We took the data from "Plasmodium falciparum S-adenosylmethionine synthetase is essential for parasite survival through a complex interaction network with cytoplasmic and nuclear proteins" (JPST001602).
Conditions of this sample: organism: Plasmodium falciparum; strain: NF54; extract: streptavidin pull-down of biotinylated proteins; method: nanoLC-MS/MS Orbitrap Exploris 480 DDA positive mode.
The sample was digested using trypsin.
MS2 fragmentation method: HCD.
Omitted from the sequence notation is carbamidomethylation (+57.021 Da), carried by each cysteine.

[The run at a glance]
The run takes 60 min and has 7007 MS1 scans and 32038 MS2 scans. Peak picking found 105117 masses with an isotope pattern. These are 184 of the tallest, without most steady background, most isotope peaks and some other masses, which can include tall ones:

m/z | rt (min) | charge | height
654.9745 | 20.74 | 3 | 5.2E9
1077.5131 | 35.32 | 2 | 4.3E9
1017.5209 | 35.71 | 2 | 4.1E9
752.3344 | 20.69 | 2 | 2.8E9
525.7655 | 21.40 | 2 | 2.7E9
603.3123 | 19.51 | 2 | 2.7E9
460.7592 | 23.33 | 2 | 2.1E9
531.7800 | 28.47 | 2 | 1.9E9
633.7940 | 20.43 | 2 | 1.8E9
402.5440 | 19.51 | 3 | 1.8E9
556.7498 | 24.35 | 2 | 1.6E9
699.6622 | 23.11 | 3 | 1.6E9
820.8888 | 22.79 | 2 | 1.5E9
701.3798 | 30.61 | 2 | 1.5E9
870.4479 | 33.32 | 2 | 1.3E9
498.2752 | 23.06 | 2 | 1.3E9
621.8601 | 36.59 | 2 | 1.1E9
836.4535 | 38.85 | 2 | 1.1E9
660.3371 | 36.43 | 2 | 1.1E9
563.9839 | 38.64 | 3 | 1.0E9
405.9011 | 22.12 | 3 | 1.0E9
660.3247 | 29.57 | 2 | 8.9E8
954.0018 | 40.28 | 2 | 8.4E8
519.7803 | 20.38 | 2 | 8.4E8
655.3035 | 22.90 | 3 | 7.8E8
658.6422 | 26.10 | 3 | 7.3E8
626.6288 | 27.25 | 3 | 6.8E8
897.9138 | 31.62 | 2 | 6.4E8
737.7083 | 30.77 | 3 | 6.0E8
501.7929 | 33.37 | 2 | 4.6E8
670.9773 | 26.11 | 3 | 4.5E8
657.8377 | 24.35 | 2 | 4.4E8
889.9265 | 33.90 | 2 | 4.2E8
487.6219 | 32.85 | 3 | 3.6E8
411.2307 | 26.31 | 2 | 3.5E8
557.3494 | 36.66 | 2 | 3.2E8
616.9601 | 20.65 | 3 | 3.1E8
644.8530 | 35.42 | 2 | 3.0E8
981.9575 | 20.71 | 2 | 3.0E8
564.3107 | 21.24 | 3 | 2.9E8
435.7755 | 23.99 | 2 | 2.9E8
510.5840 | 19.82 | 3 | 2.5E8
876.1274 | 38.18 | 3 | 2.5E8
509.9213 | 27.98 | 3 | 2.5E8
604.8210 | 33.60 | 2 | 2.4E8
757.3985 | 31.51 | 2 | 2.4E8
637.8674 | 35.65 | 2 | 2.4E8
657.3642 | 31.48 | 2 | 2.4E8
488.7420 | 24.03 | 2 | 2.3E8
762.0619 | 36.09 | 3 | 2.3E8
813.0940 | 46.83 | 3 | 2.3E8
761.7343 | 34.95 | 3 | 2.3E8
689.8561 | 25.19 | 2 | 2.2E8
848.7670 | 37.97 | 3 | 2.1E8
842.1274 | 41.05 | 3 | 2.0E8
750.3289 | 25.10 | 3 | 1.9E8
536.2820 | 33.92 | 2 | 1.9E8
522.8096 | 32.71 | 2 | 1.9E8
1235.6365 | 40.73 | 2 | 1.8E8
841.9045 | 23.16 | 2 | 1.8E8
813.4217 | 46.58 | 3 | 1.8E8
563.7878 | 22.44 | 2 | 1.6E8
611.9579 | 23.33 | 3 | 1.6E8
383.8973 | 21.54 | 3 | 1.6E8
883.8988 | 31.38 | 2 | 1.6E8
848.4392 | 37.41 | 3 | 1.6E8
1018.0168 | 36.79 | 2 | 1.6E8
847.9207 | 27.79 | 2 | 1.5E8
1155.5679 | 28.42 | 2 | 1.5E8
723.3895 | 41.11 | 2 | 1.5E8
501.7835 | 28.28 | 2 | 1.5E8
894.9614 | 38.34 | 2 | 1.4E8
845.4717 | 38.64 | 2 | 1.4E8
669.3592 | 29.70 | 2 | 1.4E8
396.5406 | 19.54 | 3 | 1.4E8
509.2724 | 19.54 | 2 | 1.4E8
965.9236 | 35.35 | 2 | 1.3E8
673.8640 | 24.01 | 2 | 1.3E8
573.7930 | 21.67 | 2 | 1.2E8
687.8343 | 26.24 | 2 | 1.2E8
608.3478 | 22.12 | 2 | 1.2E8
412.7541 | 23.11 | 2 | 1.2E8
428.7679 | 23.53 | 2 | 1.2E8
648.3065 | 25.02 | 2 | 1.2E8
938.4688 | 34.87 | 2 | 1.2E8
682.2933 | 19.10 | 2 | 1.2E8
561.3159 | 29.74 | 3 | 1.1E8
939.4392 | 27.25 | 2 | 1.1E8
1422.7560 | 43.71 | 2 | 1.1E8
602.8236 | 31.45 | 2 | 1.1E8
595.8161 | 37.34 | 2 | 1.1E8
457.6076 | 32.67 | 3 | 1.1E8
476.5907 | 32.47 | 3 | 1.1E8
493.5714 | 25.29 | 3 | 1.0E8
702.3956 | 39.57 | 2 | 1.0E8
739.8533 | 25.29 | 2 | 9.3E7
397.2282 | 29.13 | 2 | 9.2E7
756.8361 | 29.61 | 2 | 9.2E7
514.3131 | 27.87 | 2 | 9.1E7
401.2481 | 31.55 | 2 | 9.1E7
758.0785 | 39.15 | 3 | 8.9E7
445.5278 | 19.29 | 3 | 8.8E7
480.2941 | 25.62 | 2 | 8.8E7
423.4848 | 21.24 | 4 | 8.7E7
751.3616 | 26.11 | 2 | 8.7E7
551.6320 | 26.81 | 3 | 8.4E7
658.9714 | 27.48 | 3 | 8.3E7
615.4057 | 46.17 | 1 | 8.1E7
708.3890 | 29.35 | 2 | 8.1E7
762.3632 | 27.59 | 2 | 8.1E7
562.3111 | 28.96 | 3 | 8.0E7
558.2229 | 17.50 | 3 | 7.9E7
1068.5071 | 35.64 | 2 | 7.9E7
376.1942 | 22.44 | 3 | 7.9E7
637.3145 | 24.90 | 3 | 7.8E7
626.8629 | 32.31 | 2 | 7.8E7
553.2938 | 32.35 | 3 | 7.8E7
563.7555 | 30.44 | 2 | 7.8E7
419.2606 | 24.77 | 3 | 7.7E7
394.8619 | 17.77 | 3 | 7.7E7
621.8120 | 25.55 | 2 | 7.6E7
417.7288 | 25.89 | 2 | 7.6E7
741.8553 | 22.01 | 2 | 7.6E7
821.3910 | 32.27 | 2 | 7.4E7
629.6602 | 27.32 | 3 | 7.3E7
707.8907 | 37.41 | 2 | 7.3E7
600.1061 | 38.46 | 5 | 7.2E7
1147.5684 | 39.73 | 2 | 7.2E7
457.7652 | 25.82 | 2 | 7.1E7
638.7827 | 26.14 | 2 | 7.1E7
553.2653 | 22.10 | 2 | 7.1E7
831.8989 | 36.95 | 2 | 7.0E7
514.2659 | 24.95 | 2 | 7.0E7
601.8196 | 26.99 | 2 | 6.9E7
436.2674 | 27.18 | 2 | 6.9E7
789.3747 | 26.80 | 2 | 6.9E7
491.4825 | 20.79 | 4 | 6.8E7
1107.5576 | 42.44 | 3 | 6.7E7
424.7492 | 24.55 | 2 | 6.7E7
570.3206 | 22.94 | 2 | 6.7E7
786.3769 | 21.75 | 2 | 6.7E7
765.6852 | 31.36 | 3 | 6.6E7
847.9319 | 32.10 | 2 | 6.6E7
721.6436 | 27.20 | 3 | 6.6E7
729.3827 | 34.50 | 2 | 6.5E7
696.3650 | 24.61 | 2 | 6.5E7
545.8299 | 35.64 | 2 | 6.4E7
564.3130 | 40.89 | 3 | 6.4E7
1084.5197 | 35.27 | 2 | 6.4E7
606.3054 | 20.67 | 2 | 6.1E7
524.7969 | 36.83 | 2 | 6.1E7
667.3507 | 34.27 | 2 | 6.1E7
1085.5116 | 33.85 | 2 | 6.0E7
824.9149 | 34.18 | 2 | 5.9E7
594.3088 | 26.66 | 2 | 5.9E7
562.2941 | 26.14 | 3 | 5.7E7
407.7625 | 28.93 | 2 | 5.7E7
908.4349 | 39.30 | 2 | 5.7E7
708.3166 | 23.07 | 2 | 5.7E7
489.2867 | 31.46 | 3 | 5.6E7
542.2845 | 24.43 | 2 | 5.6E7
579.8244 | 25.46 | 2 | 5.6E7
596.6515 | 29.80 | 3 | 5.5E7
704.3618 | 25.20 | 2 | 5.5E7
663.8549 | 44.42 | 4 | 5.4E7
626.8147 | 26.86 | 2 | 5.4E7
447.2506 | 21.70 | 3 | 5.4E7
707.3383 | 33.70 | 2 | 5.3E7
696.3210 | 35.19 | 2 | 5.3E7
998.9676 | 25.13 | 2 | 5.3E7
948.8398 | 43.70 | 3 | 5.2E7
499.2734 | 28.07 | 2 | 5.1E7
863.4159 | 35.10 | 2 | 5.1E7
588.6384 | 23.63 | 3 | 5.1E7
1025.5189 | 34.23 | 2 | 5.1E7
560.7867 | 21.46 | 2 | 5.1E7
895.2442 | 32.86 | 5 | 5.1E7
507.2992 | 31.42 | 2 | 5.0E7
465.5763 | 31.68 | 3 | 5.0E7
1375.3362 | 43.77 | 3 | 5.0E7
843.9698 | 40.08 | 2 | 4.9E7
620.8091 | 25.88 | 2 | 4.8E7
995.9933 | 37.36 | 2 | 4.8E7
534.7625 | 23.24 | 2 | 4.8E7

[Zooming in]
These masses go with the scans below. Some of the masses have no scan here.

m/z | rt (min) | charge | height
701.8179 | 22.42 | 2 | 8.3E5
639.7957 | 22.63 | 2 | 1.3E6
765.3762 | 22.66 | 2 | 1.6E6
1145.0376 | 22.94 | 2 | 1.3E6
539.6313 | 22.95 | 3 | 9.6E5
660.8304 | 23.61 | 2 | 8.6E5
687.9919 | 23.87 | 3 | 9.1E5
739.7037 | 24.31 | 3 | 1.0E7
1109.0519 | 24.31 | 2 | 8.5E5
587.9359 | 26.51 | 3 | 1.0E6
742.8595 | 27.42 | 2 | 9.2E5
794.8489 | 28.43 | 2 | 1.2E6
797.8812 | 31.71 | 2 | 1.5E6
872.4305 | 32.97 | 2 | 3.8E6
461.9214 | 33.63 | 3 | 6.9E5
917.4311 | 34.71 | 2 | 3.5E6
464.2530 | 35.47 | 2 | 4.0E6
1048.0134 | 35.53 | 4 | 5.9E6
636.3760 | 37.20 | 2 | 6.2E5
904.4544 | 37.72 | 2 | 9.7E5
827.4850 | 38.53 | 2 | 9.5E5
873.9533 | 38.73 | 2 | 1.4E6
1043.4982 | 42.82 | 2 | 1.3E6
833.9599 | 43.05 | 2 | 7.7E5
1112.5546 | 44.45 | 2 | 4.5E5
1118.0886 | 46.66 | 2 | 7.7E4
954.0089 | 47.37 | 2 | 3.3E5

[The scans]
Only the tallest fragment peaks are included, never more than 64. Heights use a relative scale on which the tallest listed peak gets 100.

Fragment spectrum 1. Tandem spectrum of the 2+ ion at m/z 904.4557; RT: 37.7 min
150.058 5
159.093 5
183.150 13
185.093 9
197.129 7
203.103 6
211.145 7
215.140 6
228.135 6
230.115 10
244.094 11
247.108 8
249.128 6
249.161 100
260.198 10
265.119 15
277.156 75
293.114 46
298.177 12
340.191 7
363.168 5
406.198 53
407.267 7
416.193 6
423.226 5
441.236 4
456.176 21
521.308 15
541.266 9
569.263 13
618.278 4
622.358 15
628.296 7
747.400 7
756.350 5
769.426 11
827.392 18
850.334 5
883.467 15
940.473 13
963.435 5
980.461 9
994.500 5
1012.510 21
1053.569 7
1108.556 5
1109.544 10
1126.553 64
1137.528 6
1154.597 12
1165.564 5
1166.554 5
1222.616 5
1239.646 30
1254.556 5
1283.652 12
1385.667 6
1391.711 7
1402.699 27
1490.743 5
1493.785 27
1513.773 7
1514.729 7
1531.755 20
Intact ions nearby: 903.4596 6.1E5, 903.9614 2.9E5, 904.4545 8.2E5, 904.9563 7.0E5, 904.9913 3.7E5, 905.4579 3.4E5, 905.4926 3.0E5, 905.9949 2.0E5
What it could be:
- IYEYINENFTNFIK [0.99]
Ions assigned: 249.161 = a2, 277.156 = b2, 1126.553 = y9, 406.198 = b3, 293.114 = YE internal, 1239.646 = y10, 1402.699 = y11, 1012.510 = y8, 456.176 = YEY internal, 1531.755 = y12, 622.358 = y5, 521.308 = y4, 883.467 = y7, 265.119 = YE-CO internal, 569.263 = b4, 769.426 = y6, 244.094 = NE internal, 1109.544 = y9-NH3, 260.198 = y2, 541.266 = a4, 407.267 = y3, 1514.729 = y12-NH3, 1385.667 = y11-NH3, 228.135 = IN internal, 1222.616 = y10-NH3, 1108.556 = y9-H2O, 994.500 = y8-H2O, 363.168 = NFT internal

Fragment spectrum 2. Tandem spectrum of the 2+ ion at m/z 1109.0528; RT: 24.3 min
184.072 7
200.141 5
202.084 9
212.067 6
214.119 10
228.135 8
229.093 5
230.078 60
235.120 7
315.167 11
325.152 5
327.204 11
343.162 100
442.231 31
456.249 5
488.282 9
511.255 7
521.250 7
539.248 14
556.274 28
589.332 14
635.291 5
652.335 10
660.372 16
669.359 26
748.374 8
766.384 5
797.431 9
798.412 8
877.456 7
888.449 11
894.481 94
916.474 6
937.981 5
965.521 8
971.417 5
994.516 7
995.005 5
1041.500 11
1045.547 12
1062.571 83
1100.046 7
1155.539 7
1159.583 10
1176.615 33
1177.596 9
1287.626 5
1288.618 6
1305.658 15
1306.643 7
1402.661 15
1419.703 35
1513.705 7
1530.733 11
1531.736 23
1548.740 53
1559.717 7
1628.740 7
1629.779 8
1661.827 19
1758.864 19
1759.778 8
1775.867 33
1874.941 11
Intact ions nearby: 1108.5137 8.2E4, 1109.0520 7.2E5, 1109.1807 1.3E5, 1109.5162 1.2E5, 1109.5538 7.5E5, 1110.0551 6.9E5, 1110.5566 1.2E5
What it could be:
- NDIVNIENENPAPHATNNIK [0.99]
Ions assigned: 343.162 = b3, 894.481 = y8, 1062.571 = y10, 230.078 = b2, 1548.740 = y14, 1419.703 = y13, 1775.867 = y16, 1176.615 = y11, 442.231 = b4, 556.274 = b5, 669.359 = b6, 1661.827 = y15, 660.372 = y6, 1305.658 = y12, 1402.661 = b13-H2O, 539.248 = b5-NH3, 589.332 = y5, 1045.547 = y10-NH3, 1530.733 = y14-H2O, 1874.941 = y17, 315.167 = a3, 327.204 = IVN internal, 214.119 = VN internal, 1159.583 = y11-NH3, 652.335 = b6-NH3, 797.431 = y7, 202.084 = a2, 488.282 = y4, 965.521 = y9, 228.135 = NI internal, 994.516 = y18++, 877.456 = y8-NH3, 1100.046 = p-H2O++, 1155.539 = b10, 235.120 = PH internal, 521.250 = PHATN internal, 212.067 = b2-H2O, 456.249 = VNIE internal, 200.141 = NI-CO internal, 937.981 = y17++, 229.093 = NN internal, 635.291 = PHATNN internal, 325.152 = b3-H2O

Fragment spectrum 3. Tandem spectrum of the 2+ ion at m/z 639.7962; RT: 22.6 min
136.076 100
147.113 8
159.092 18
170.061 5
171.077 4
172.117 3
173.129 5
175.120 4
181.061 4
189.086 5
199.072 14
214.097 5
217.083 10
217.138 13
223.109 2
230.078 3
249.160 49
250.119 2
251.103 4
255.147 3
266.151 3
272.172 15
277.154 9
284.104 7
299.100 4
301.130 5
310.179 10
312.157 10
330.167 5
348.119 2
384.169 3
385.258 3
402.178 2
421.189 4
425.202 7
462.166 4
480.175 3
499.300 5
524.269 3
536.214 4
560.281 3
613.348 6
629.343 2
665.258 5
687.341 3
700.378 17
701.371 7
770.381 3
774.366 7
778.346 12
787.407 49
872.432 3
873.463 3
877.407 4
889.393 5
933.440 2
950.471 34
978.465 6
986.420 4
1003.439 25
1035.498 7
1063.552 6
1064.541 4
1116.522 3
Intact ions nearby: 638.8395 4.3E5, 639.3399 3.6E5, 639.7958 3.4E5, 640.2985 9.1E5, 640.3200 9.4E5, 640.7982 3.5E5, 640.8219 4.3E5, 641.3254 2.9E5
What it could be:
- WNTVIEDCNK [0.90]
Ions assigned: 159.092 = Imm-W, 778.346 = y6, 147.113 = y1, 284.104 = b2-NH3, 978.465 = y8, 301.130 = b2, 665.258 = y5, 536.214 = y4, 421.189 = y3, 877.407 = y7, 384.169 = b3-H2O, 402.178 = b3

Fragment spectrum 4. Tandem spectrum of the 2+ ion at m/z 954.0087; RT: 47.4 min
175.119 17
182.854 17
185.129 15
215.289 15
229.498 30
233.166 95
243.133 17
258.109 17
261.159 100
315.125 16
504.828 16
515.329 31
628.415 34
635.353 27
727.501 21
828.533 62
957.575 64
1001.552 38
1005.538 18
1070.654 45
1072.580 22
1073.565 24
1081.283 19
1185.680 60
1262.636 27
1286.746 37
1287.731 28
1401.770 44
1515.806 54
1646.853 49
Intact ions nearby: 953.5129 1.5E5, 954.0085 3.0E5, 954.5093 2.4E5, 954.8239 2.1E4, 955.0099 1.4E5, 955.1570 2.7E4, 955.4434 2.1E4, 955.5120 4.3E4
What it could be:
- FIMNDTDLETVLNIIR [0.99]
Ions assigned: 261.159 = b2, 233.166 = a2, 957.575 = y8, 828.533 = y7, 1185.680 = y10, 1515.806 = y13, 1646.853 = y14, 1070.654 = y9, 1401.770 = y12, 1286.746 = y11, 628.415 = y5, 515.329 = y4, 635.353 = y11-NH3++, 243.133 = LE internal, 175.119 = y1

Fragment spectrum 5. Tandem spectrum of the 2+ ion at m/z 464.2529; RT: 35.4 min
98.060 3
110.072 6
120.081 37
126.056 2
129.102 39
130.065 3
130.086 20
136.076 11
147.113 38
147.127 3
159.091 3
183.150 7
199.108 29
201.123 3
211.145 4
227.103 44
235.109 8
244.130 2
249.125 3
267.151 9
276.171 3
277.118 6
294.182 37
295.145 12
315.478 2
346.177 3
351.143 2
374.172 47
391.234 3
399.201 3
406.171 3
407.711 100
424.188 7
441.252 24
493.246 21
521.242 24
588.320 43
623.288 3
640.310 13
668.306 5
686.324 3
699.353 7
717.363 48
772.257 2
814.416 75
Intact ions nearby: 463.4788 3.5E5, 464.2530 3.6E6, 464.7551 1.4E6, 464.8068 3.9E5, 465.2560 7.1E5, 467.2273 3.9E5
What it could be:
- IPEFFFK [0.99]
Ions assigned: 407.711 = y6++, 814.416 = y6, 717.363 = y5, 374.172 = PEF internal, 227.103 = PE internal, 588.320 = y4, 129.102 = y1-H2O, 147.113 = y1, 294.182 = y2, 120.081 = Imm-F, 199.108 = PE-CO internal, 521.242 = PEFF internal, 441.252 = y3, 130.086 = y1-NH3, 295.145 = FF internal, 267.151 = FF-CO internal, 699.353 = y5-H2O, 424.188 = EFF internal, 183.150 = a2, 277.118 = EF internal, 668.306 = PEFFF internal, 211.145 = b2, 276.171 = y2-H2O, 249.125 = EF-CO internal, 399.201 = y6-NH3++

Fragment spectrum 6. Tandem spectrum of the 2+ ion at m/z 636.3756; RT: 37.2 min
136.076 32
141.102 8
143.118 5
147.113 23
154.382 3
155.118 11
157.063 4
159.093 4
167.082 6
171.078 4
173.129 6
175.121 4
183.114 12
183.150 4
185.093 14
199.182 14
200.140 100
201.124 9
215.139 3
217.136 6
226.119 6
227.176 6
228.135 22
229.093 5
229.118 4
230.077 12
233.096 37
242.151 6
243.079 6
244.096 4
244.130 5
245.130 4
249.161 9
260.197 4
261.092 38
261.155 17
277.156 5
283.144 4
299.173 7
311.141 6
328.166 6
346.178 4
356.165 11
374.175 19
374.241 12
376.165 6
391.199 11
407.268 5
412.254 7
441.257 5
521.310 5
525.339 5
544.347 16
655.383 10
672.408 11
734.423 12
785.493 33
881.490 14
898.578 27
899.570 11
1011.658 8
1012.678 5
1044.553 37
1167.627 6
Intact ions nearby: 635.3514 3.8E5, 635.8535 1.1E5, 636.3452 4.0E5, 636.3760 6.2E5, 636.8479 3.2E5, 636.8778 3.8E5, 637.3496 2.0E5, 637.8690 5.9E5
What it could be:
- EMIILQGIINK [0.99]
Ions assigned: 261.092 = b2, 233.096 = a2, 785.493 = y7, 898.578 = y8, 147.113 = y1, 374.175 = b3, 261.155 = y2, 544.347 = y5, 881.490 = b8-NH3, 374.241 = y3, 672.408 = y6, 356.165 = b3-H2O, 655.383 = y6-NH3, 1011.658 = y9, 412.254 = ILQG internal, 299.173 = LQG internal, 243.079 = b2-H2O, 244.130 = y2-NH3, 346.178 = a3
Likely co-fragmented peptide: NIYFVNNFLK (2+), giving 228.135 = b2, 260.197 = y2, 391.199 = b3, 407.268 = y3, 521.310 = y4, 734.423 = y6, 1044.553 = y8

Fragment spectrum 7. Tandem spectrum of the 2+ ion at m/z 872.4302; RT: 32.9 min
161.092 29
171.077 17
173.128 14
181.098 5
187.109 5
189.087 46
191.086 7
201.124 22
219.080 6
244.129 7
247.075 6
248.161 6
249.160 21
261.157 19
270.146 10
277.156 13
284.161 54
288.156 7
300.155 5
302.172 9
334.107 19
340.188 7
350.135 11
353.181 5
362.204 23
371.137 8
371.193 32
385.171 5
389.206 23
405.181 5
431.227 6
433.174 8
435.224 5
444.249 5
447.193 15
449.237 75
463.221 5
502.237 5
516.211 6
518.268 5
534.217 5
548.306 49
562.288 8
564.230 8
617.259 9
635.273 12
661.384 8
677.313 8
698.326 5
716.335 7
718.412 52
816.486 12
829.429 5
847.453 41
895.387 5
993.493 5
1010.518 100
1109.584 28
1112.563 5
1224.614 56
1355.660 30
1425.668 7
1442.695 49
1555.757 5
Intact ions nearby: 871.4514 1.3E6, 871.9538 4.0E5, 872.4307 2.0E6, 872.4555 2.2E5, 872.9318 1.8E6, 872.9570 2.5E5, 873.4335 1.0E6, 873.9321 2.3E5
What it could be:
- TSLSMDVYEGIVSTNK [0.99]
Ions assigned: 1010.518 = y9, 449.237 = y4, 1224.614 = y11, 284.161 = b3-H2O, 718.412 = y7, 548.306 = y5, 1442.695 = y13, 189.087 = b2, 847.453 = y8, 371.193 = b4-H2O, 1355.660 = y12, 161.092 = a2, 1109.584 = y10, 362.204 = y3, 389.206 = b4, 201.124 = SL internal, 261.157 = y2, 334.107 = SMD internal, 171.077 = b2-H2O, 447.193 = LSMD internal, 173.128 = SL-CO internal, 635.273 = b6, 350.135 = YEG internal, 270.146 = SLS-H2O internal, 302.172 = b3, 617.259 = b6-H2O, 433.174 = SMDV internal, 661.384 = y6, 1425.668 = y13-NH3, 288.156 = SLS internal, 716.335 = b7-H2O, 244.129 = y2-NH3, 191.086 = SM-CO internal, 247.075 = MD internal, 219.080 = SM internal, 431.227 = y4-H2O, 300.155 = EGI internal, 993.493 = y9-NH3, 502.237 = b5-H2O, 187.109 = VS internal, 1555.757 = y14, 463.221 = YEGI internal

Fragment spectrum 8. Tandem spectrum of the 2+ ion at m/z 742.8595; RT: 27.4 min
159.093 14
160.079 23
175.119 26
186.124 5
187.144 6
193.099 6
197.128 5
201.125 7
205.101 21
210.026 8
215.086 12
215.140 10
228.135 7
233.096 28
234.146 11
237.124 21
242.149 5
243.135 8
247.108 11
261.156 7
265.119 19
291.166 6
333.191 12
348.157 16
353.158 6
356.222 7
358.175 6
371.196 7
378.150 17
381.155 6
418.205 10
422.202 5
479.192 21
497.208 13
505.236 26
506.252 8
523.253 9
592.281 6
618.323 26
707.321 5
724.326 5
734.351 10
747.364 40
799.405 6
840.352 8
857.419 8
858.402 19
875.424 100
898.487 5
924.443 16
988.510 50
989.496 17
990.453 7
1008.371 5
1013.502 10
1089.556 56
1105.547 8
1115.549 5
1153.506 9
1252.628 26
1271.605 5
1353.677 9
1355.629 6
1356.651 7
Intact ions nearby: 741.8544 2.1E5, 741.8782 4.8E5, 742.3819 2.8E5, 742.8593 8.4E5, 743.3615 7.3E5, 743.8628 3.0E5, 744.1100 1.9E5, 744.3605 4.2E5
What it could be:
- MTYTIQELSGGER [0.99]
Ions assigned: 875.424 = y8, 1089.556 = y10, 988.510 = y9, 747.364 = y7, 233.096 = b2, 175.119 = y1, 618.323 = y6, 505.236 = y5, 1252.628 = y11, 479.192 = b4-H2O, 205.101 = a2, 237.124 = TY-CO internal, 858.402 = y8-NH3, 265.119 = TY internal, 378.150 = b3-H2O, 497.208 = b4, 215.086 = b2-H2O, 247.108 = TY-H2O internal, 734.351 = p-NH3++, 215.140 = TI internal, 418.205 = y4, 1353.677 = y12, 857.419 = y8-H2O, 243.135 = EL internal, 371.196 = IQE internal, 201.125 = LS internal, 592.281 = b5-H2O, 187.144 = TI-CO internal, 242.149 = IQ internal, 197.128 = TI-H2O internal

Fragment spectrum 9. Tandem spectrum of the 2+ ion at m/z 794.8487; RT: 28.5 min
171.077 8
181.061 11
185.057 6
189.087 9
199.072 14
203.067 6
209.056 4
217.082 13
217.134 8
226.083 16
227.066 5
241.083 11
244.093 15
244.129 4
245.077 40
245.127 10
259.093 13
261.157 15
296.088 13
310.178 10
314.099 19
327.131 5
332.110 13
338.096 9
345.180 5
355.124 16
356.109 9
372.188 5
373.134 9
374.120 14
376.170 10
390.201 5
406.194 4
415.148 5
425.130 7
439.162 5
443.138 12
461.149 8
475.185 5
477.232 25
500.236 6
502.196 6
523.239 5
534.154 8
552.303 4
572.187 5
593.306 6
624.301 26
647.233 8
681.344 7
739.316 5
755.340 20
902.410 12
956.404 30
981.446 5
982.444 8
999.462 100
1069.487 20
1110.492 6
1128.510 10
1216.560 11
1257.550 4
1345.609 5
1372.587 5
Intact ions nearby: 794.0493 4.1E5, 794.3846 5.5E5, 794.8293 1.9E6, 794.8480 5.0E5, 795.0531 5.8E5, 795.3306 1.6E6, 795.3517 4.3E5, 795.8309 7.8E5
What it could be:
- ENEFLCDEEIYK [0.99]
Ions assigned: 956.404 = y7, 1069.487 = y8, 226.083 = b2-H2O, 355.124 = b3-H2O, 244.093 = b2, 374.120 = DEE internal, 1216.560 = y9, 310.178 = y2, 356.109 = b3-NH3, 373.134 = b3, 534.154 = CDEE internal, 681.344 = y5, 502.196 = b4-H2O, 1345.609 = y10, 227.066 = b2-NH3, 552.303 = y4
Likely co-fragmented peptide: ESDEEPFMFSENK (2+), giving 217.082 = b2, 261.157 = y2, 332.110 = b3, 390.201 = y3, 461.149 = b4, 477.232 = y4, 624.301 = y5, 755.340 = y6, 902.410 = y7, 999.462 = y8, 1128.510 = y9, 1257.550 = y10

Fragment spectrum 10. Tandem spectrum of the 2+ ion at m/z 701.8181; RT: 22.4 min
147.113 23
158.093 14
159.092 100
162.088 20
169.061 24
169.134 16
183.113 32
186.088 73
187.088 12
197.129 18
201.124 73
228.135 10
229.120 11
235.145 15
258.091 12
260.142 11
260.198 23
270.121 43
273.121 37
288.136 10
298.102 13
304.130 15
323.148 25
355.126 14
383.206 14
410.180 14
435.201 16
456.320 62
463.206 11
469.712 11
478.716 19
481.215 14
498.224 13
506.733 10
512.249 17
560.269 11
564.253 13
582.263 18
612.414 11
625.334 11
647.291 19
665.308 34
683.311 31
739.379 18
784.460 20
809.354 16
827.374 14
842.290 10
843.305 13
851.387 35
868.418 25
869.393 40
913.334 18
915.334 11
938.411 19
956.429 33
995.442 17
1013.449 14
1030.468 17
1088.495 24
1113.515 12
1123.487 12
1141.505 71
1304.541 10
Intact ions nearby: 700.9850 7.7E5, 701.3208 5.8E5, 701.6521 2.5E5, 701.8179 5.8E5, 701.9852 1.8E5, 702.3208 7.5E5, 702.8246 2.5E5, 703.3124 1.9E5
What it could be:
- ANEGYENIELHN [0.99]
Ions assigned: 186.088 = b2, 270.121 = y2, 851.387 = y7-NH3, 868.418 = y7, 169.061 = b2-NH3, 739.379 = y6, 512.249 = y4, 383.206 = y3, 355.126 = b4-NH3, 158.093 = a2, 298.102 = b3-NH3, 625.334 = y5

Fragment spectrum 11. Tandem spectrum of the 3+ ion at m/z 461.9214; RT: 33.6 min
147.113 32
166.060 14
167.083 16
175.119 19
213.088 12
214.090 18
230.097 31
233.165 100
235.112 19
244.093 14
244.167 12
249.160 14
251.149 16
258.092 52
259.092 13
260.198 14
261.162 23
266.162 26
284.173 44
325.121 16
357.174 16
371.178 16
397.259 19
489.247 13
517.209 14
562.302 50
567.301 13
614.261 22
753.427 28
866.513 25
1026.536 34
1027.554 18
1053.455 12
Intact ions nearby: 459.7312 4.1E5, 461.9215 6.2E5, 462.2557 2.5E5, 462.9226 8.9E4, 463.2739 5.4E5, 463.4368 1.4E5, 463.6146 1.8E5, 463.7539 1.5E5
What it could be:
- IFPCINEIIHK [0.99]
Ions assigned: 233.165 = a2, 258.092 = PC internal, 562.302 = y9++, 284.173 = y2, 1026.536 = y8, 147.113 = y1, 230.097 = PC-CO internal, 753.427 = y6, 266.162 = y2-H2O, 866.513 = y7, 261.162 = b2, 614.261 = PCINE internal, 397.259 = y3, 371.178 = PCI internal, 244.093 = NE internal, 517.209 = CINE internal

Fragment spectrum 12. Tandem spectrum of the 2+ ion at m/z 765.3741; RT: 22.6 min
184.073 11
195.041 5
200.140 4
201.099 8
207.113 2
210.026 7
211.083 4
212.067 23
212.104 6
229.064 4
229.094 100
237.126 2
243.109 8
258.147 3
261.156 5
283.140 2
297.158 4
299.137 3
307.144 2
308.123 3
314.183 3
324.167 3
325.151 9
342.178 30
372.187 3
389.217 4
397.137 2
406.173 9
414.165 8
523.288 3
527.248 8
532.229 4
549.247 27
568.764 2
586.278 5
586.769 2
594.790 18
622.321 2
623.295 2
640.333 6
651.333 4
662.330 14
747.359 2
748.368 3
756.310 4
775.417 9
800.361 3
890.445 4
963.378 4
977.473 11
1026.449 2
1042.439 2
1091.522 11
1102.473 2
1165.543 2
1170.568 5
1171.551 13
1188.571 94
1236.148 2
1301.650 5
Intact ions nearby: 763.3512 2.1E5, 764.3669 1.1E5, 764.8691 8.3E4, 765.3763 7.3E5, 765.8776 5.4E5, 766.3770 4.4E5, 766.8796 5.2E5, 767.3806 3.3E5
What it could be:
- NNLPNSDIICNQK [0.99]
Ions assigned: 229.094 = b2, 1188.571 = y10, 342.178 = b3, 549.247 = y4, 212.067 = b2-NH3, 594.790 = y10++, 662.330 = y5, 1171.551 = y10-NH3, 1091.522 = y9, 977.473 = y8, 325.151 = b3-NH3, 775.417 = y6, 201.099 = a2, 243.109 = NQ internal, 414.165 = PNSD internal, 527.248 = PNSDI internal, 212.104 = PN internal, 640.333 = PNSDII internal, 1170.568 = y10-H2O, 586.278 = y10-NH3++, 1301.650 = y11, 389.217 = y3, 651.333 = y11++, 890.445 = y7, 211.083 = b2-H2O, 324.167 = b3-H2O, 258.147 = y2-NH3, 299.137 = PNS internal, 372.187 = y3-NH3, 314.183 = a3

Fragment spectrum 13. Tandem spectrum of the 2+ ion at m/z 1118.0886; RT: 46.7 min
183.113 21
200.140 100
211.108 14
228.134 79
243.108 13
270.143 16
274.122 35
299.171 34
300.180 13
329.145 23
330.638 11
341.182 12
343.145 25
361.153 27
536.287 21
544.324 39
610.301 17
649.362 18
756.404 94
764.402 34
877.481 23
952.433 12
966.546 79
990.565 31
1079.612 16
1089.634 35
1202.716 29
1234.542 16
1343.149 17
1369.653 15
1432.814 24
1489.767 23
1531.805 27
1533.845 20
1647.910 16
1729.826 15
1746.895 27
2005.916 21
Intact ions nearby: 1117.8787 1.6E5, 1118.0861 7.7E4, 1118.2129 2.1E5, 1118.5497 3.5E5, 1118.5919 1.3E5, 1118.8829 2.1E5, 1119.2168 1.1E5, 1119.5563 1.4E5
What it could be:
- LCSINNTTEIVILDLFNQK [0.99]
Ions assigned: 1089.634 = y9, 274.122 = b2, 764.402 = y6, 990.565 = y8, 1202.716 = y10, 361.153 = b3, 343.145 = b3-H2O, 1432.814 = y12, 877.481 = y7, 536.287 = y4, 1533.845 = y13, 649.362 = y5, 1647.910 = y14
Likely co-fragmented peptide: NLAQELSNSFLEMQNTYDSSLPIPDHFIK (3+), giving 228.134 = b2, 299.171 = b3, 544.324 = y4, 756.404 = y6, 966.546 = y8

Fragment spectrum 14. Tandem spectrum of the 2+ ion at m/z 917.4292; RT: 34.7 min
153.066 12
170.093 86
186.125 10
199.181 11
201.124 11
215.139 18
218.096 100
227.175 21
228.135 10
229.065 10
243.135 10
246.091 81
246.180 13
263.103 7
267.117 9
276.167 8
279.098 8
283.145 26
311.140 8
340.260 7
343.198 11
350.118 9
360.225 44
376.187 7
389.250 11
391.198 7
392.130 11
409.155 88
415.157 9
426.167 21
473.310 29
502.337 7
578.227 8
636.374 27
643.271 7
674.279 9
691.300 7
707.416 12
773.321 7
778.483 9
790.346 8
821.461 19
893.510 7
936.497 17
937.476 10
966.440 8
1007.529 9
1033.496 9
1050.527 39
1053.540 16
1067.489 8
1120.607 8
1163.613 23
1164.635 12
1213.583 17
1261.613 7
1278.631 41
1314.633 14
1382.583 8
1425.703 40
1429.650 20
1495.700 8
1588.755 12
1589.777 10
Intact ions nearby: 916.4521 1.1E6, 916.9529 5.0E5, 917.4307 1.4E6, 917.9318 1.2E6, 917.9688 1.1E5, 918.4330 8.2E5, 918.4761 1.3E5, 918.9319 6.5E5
What it could be:
- NMYFDLNDNAYINVK [0.99]
Ions assigned: 218.096 = a2, 409.155 = b3, 246.091 = b2, 360.225 = y3, 1278.631 = y11, 1425.703 = y12, 1050.527 = y9, 473.310 = y4, 636.374 = y5, 283.145 = YF-CO internal, 1163.613 = y10, 426.167 = YFD internal, 821.461 = y7, 936.497 = y8, 246.180 = y2, 1588.755 = y13, 707.416 = y6, 343.198 = y3-NH3, 392.130 = b3-NH3, 228.135 = LN internal, 229.065 = b2-NH3, 1033.496 = y9-NH3, 415.157 = NDNA internal, 311.140 = YF internal, 1261.613 = y11-NH3, 391.198 = YIN internal, 376.187 = FDL internal, 263.103 = FD internal

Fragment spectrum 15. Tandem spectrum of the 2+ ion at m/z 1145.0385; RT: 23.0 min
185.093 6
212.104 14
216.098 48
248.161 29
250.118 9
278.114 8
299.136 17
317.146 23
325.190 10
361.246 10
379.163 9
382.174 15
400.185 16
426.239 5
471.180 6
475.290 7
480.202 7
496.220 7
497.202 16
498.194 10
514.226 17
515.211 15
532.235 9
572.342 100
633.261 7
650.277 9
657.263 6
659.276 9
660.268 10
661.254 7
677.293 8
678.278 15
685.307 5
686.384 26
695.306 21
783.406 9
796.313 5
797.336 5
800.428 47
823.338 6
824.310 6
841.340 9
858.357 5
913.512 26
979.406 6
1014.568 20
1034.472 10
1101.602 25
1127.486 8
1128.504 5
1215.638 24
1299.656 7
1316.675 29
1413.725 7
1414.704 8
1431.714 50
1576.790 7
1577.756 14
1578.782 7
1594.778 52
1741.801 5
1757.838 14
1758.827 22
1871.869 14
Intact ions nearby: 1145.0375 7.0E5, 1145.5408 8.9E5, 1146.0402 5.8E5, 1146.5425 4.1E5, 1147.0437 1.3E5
What it could be:
- TNTTNYYDTNSTINNPNITK [0.99]
Ions assigned: 572.342 = y5, 1594.778 = y14, 1431.714 = y13, 216.098 = b2, 800.428 = y7, 1316.675 = y12, 248.161 = y2, 686.384 = y6, 913.512 = y8, 1101.602 = y10, 1215.638 = y11, 317.146 = b3, 1758.827 = y15 isotope, 695.306 = b6, 1014.568 = y9, 299.136 = b3-H2O, 514.226 = b5-H2O, 400.185 = b4-H2O, 515.211 = b5-NH3, 678.278 = b6-NH3, 1577.756 = y14-NH3, 1757.838 = y15, 212.104 = NP internal, 1871.869 = y16, 325.190 = PNI internal, 361.246 = y3, 841.340 = b7-NH3, 783.406 = y7-NH3, 379.163 = TNY internal, 250.118 = NY-CO internal, 532.235 = b5, 278.114 = NY internal, 677.293 = b6-H2O, 1299.656 = y12-NH3, 475.290 = y4, 858.357 = b7, 426.239 = PNIT internal

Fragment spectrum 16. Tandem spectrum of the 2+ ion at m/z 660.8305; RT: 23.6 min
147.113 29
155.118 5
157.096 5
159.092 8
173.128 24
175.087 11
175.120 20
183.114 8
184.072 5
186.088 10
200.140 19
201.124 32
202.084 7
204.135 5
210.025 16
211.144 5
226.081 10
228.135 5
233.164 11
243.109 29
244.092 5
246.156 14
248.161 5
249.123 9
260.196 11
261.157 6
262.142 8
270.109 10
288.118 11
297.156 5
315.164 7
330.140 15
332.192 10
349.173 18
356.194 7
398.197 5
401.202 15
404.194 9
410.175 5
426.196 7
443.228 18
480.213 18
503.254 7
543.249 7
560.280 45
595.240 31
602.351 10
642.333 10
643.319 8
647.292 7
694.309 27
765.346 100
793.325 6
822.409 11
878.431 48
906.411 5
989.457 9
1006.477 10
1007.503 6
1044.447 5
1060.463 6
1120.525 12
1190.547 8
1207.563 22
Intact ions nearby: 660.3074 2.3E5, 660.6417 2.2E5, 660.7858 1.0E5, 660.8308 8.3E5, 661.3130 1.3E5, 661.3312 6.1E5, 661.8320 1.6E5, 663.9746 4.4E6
What it could be:
- ISNQIAVDMSDK [0.99]
Ions assigned: 765.346 = y7, 878.431 = y8, 201.124 = b2, 595.240 = y5, 147.113 = y1, 243.109 = NQ internal, 694.309 = y6, 173.128 = a2, 1207.563 = y11, 349.173 = y3, 443.228 = b4, 480.213 = y4, 330.140 = SNQ internal, 1120.525 = y10, 989.457 = y9-NH3, 262.142 = y2, 183.114 = b2-H2O, 1190.547 = y11-NH3, 356.194 = NQI internal, 202.084 = SN internal, 426.196 = b4-NH3, 315.164 = b3, 297.156 = b3-H2O, 184.072 = SN-H2O internal

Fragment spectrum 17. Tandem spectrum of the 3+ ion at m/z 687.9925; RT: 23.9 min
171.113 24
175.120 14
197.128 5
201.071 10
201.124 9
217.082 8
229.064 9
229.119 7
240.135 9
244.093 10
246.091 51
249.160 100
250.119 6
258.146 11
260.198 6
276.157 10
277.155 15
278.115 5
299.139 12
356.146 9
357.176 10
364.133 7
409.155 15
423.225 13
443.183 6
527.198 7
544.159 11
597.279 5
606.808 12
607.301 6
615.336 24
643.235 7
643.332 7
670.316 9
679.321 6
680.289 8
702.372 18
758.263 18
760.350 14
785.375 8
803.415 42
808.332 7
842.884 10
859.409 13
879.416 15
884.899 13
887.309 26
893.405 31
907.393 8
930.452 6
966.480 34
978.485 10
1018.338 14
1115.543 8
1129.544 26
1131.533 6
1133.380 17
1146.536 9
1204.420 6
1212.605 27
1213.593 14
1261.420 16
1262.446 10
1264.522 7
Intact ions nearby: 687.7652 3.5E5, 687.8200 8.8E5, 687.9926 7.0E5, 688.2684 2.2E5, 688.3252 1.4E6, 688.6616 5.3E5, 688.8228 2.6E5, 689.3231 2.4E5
What it could be:
- YITDENNPHVNENVFEK [0.99]
Ions assigned: 249.160 = a2, 893.405 = y15++, 1212.605 = y10, 277.155 = b2, 879.416 = y7, 423.225 = y3, 884.899 = b15-H2O++, 606.808 = y10++, 258.146 = y2-H2O, 276.157 = y2, 978.485 = y8, 842.884 = y14++, 1115.543 = y9, 785.375 = y13++
Likely co-fragmented peptide: MNYYTSPEEIK (2+), giving 246.091 = b2, 260.198 = y2, 409.155 = b3, 615.336 = y5, 702.372 = y6, 803.415 = y7, 966.480 = y8, 1129.544 = y9

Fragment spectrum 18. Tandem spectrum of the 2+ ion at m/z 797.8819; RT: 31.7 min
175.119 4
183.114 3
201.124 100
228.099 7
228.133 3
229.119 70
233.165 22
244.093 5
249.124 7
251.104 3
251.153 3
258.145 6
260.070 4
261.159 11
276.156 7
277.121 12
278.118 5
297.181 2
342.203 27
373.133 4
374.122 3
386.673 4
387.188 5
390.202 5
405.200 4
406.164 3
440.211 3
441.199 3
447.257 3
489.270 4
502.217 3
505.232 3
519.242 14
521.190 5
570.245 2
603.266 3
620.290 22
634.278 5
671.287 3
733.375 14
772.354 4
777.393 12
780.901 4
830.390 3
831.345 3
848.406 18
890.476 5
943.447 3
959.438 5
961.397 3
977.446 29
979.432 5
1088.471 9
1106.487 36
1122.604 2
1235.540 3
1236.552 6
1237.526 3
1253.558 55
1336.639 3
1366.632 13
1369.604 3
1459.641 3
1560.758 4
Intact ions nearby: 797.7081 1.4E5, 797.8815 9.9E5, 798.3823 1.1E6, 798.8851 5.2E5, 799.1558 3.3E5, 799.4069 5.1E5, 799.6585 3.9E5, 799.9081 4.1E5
What it could be:
- DIIFEEDLTNEEK [0.99]
Ions assigned: 201.124 = a2, 229.119 = b2, 1253.558 = y10, 1106.487 = y9, 977.446 = y8, 342.203 = b3, 620.290 = y5, 233.165 = IF-CO internal, 848.406 = y7, 733.375 = y6, 519.242 = y4, 1366.632 = y11, 277.121 = FE internal, 261.159 = IF internal, 1088.471 = y9-H2O, 249.124 = FE-CO internal, 276.156 = y2, 258.145 = y2-H2O, 390.202 = IFE internal, 387.188 = y3-H2O, 244.093 = NE internal, 521.190 = FEED internal, 959.438 = y8-H2O, 405.200 = y3, 373.133 = NEE internal, 489.270 = b4, 1235.540 = y10-H2O, 502.217 = y4-NH3, 374.122 = EED internal, 830.390 = y7-H2O, 603.266 = y5-NH3, 406.164 = FEE internal

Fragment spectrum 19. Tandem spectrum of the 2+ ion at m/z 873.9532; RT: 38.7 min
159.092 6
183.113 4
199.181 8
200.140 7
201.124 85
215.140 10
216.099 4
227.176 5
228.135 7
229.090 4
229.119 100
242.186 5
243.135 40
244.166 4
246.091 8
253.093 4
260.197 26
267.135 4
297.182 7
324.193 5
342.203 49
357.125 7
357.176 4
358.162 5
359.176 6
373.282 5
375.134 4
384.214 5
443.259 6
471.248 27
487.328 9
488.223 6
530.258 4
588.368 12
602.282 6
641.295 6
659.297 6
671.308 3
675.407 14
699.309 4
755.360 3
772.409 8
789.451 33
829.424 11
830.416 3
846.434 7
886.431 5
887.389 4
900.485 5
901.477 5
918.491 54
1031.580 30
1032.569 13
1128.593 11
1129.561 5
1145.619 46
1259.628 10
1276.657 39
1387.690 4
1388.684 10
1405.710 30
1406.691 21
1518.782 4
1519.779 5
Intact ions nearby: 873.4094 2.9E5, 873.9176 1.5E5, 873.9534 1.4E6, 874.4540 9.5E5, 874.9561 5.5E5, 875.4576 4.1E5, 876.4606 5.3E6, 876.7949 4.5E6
What it could be:
- DLLEMNLENSTNILK [0.99]
Ions assigned: 229.119 = b2, 201.124 = a2, 918.491 = y8, 342.203 = b3, 1145.619 = y10, 243.135 = LE internal, 1276.657 = y11, 789.451 = y7, 1031.580 = y9, 1405.710 = y12, 471.248 = b4, 260.197 = y2, 675.407 = y6, 588.368 = y5, 1128.593 = y10-NH3, 829.424 = b7, 215.140 = LE-CO internal, 1388.684 = y12-NH3, 1259.628 = y11-NH3, 487.328 = y4, 199.181 = LL-CO internal, 246.091 = MN internal, 772.409 = y7-NH3, 357.125 = EMN-H2O internal, 228.135 = NL internal, 200.140 = NL-CO internal, 602.282 = b5, 359.176 = MNL internal, 227.176 = LL internal, 901.477 = y8-NH3, 242.186 = y2-H2O, 1519.779 = y13 isotope, 900.485 = y8-H2O, 324.193 = b3-H2O, 373.282 = y3, 699.309 = b6-NH3, 1387.690 = y12-H2O, 375.134 = EMN internal, 1518.782 = y13, 216.099 = TN internal, 357.176 = NLE internal

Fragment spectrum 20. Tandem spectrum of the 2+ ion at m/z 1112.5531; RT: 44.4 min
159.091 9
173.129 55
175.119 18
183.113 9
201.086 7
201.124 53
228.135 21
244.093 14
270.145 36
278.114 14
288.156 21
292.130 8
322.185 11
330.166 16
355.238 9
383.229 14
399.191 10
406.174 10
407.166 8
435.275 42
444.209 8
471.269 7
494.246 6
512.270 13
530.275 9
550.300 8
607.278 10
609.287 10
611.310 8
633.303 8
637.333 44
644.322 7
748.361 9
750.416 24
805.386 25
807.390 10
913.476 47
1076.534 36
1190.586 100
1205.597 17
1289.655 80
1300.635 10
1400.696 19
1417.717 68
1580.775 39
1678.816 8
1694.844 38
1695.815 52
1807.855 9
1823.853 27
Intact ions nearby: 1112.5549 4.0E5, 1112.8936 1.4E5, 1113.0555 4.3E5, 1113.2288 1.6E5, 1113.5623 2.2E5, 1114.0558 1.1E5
What it could be:
- SISLENYQVNYYISDLFR [0.99]
Ions assigned: 1190.586 = y9, 1289.655 = y10, 1417.717 = y11, 173.129 = a2, 201.124 = b2, 913.476 = y7, 637.333 = y5, 435.275 = y3, 1580.775 = y12, 1694.844 = y13, 1076.534 = y8, 270.145 = b3-H2O, 1823.853 = y14, 750.416 = y6, 288.156 = b3, 228.135 = QV internal, 1400.696 = y11-NH3, 175.119 = y1, 330.166 = SLE internal, 383.229 = b4-H2O, 278.114 = NY internal, 244.093 = EN internal, 512.270 = b5-H2O, 322.185 = y2, 406.174 = NYQ internal, 807.390 = b7, 183.113 = b2-H2O, 530.275 = b5, 292.130 = YQ internal, 444.209 = SLEN internal, 550.300 = y4, 644.322 = b6

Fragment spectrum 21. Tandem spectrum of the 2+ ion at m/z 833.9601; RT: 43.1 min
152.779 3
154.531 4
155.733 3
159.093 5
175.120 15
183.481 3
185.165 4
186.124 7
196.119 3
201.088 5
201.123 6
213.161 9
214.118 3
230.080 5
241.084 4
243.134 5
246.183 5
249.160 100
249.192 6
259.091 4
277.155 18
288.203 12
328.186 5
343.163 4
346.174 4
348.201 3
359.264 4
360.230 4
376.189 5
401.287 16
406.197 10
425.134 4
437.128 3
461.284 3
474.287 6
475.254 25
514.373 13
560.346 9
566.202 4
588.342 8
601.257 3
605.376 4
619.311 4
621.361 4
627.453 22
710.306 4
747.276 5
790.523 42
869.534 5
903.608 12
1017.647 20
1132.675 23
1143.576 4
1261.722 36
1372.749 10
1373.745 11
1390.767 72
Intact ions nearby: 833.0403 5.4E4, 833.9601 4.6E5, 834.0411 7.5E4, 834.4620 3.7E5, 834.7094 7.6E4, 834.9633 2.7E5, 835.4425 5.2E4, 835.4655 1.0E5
What it could be:
- YIEEDNLYLLIIR [0.99]
Ions assigned: 249.160 = a2, 1390.767 = y11, 790.523 = y6, 1261.722 = y10, 1132.675 = y9, 627.453 = y5, 1017.647 = y8, 277.155 = b2, 401.287 = y3, 175.120 = y1, 514.373 = y4, 903.608 = y7, 288.203 = y2, 1373.745 = y11-NH3, 1372.749 = y11-H2O, 406.197 = b3, 747.276 = b6-NH3, 243.134 = IE internal, 241.084 = EE-H2O internal, 343.163 = DNL internal, 259.091 = EE internal

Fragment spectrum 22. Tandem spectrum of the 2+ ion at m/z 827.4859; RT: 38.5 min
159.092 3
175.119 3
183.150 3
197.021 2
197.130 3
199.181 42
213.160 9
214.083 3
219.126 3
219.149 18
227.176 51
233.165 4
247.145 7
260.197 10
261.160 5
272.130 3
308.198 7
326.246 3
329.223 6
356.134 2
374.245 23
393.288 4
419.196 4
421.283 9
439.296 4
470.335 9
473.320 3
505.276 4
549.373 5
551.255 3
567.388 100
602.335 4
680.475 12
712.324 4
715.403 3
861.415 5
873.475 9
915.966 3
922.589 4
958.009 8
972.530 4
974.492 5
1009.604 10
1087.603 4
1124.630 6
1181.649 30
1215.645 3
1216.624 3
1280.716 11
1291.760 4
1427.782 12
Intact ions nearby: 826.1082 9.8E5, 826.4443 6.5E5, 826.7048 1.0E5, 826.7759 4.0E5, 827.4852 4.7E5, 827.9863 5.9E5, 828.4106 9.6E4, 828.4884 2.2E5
What it could be:
- IIFVGDSNQLPPIIK [0.99]
Ions assigned: 567.388 = y5, 227.176 = b2, 199.181 = a2, 1181.649 = y11, 374.245 = b3, 219.149 = FV-CO internal, 680.475 = y6, 1427.782 = y13, 1280.716 = y12, 1009.604 = y9, 260.197 = y2, 421.283 = LPPI internal, 470.335 = y4, 247.145 = FV internal, 308.198 = LPP internal, 1124.630 = y10, 261.160 = IF internal, 974.492 = b9, 233.165 = IF-CO internal, 419.196 = FVGD internal, 922.589 = y8, 473.320 = b4

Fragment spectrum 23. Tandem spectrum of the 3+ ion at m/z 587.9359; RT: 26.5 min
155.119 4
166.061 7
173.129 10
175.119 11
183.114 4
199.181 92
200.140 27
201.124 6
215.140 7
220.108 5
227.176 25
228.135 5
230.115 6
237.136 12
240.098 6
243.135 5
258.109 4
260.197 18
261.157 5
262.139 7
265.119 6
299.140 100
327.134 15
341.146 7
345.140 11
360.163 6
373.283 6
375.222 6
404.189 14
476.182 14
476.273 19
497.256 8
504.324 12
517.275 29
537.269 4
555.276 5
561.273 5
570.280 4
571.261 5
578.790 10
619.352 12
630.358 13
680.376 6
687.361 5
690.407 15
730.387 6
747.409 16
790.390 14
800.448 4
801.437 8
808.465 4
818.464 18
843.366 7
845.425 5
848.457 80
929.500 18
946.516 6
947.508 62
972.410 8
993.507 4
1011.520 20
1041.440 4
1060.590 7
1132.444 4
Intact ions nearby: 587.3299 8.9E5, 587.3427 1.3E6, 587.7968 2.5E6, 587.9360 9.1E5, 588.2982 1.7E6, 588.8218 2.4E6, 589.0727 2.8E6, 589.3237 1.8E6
What it could be:
- VNVHDDYECLLNDR [0.90]
Ions assigned: 517.275 = y4, 790.390 = y6, 404.189 = y3, 630.358 = y5, 175.119 = y1, 972.410 = b8, 843.366 = b7, 1132.444 = b9
Likely co-fragmented peptide: LIEQTITLDK (2+), giving 227.176 = b2, 262.139 = y2, 375.222 = y3, 476.273 = y4, 690.407 = y6, 818.464 = y7, 947.508 = y8, 1060.590 = y9

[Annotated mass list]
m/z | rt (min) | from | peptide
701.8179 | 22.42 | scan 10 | ANEGYENIELHN
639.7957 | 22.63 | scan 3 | WNTVIEDCNK
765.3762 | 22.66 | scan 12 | NNLPNSDIICNQK
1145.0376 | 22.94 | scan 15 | TNTTNYYDTNSTINNPNITK
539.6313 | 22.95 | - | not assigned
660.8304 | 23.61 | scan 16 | ISNQIAVDMSDK
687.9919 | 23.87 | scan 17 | YITDENNPHVNENVFEK
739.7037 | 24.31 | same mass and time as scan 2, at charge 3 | NDIVNIENENPAPHATNNIK
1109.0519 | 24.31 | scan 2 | NDIVNIENENPAPHATNNIK
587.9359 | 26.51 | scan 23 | VNVHDDYECLLNDR
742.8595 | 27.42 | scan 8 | MTYTIQELSGGER
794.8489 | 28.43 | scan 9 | ENEFLCDEEIYK
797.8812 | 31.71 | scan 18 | DIIFEEDLTNEEK
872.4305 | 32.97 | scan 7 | TSLSMDVYEGIVSTNK
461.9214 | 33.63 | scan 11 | IFPCINEIIHK
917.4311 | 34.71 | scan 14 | NMYFDLNDNAYINVK
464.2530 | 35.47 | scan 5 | IPEFFFK
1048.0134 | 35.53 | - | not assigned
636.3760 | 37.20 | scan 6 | EMIILQGIINK
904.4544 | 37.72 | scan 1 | IYEYINENFTNFIK
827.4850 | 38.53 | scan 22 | IIFVGDSNQLPPIIK
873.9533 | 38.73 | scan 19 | DLLEMNLENSTNILK
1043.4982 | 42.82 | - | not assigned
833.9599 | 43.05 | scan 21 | YIEEDNLYLLIIR
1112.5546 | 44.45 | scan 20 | SISLENYQVNYYISDLFR
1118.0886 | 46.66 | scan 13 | LCSINNTTEIVILDLFNQK
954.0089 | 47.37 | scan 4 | FIMNDTDLETVLNIIR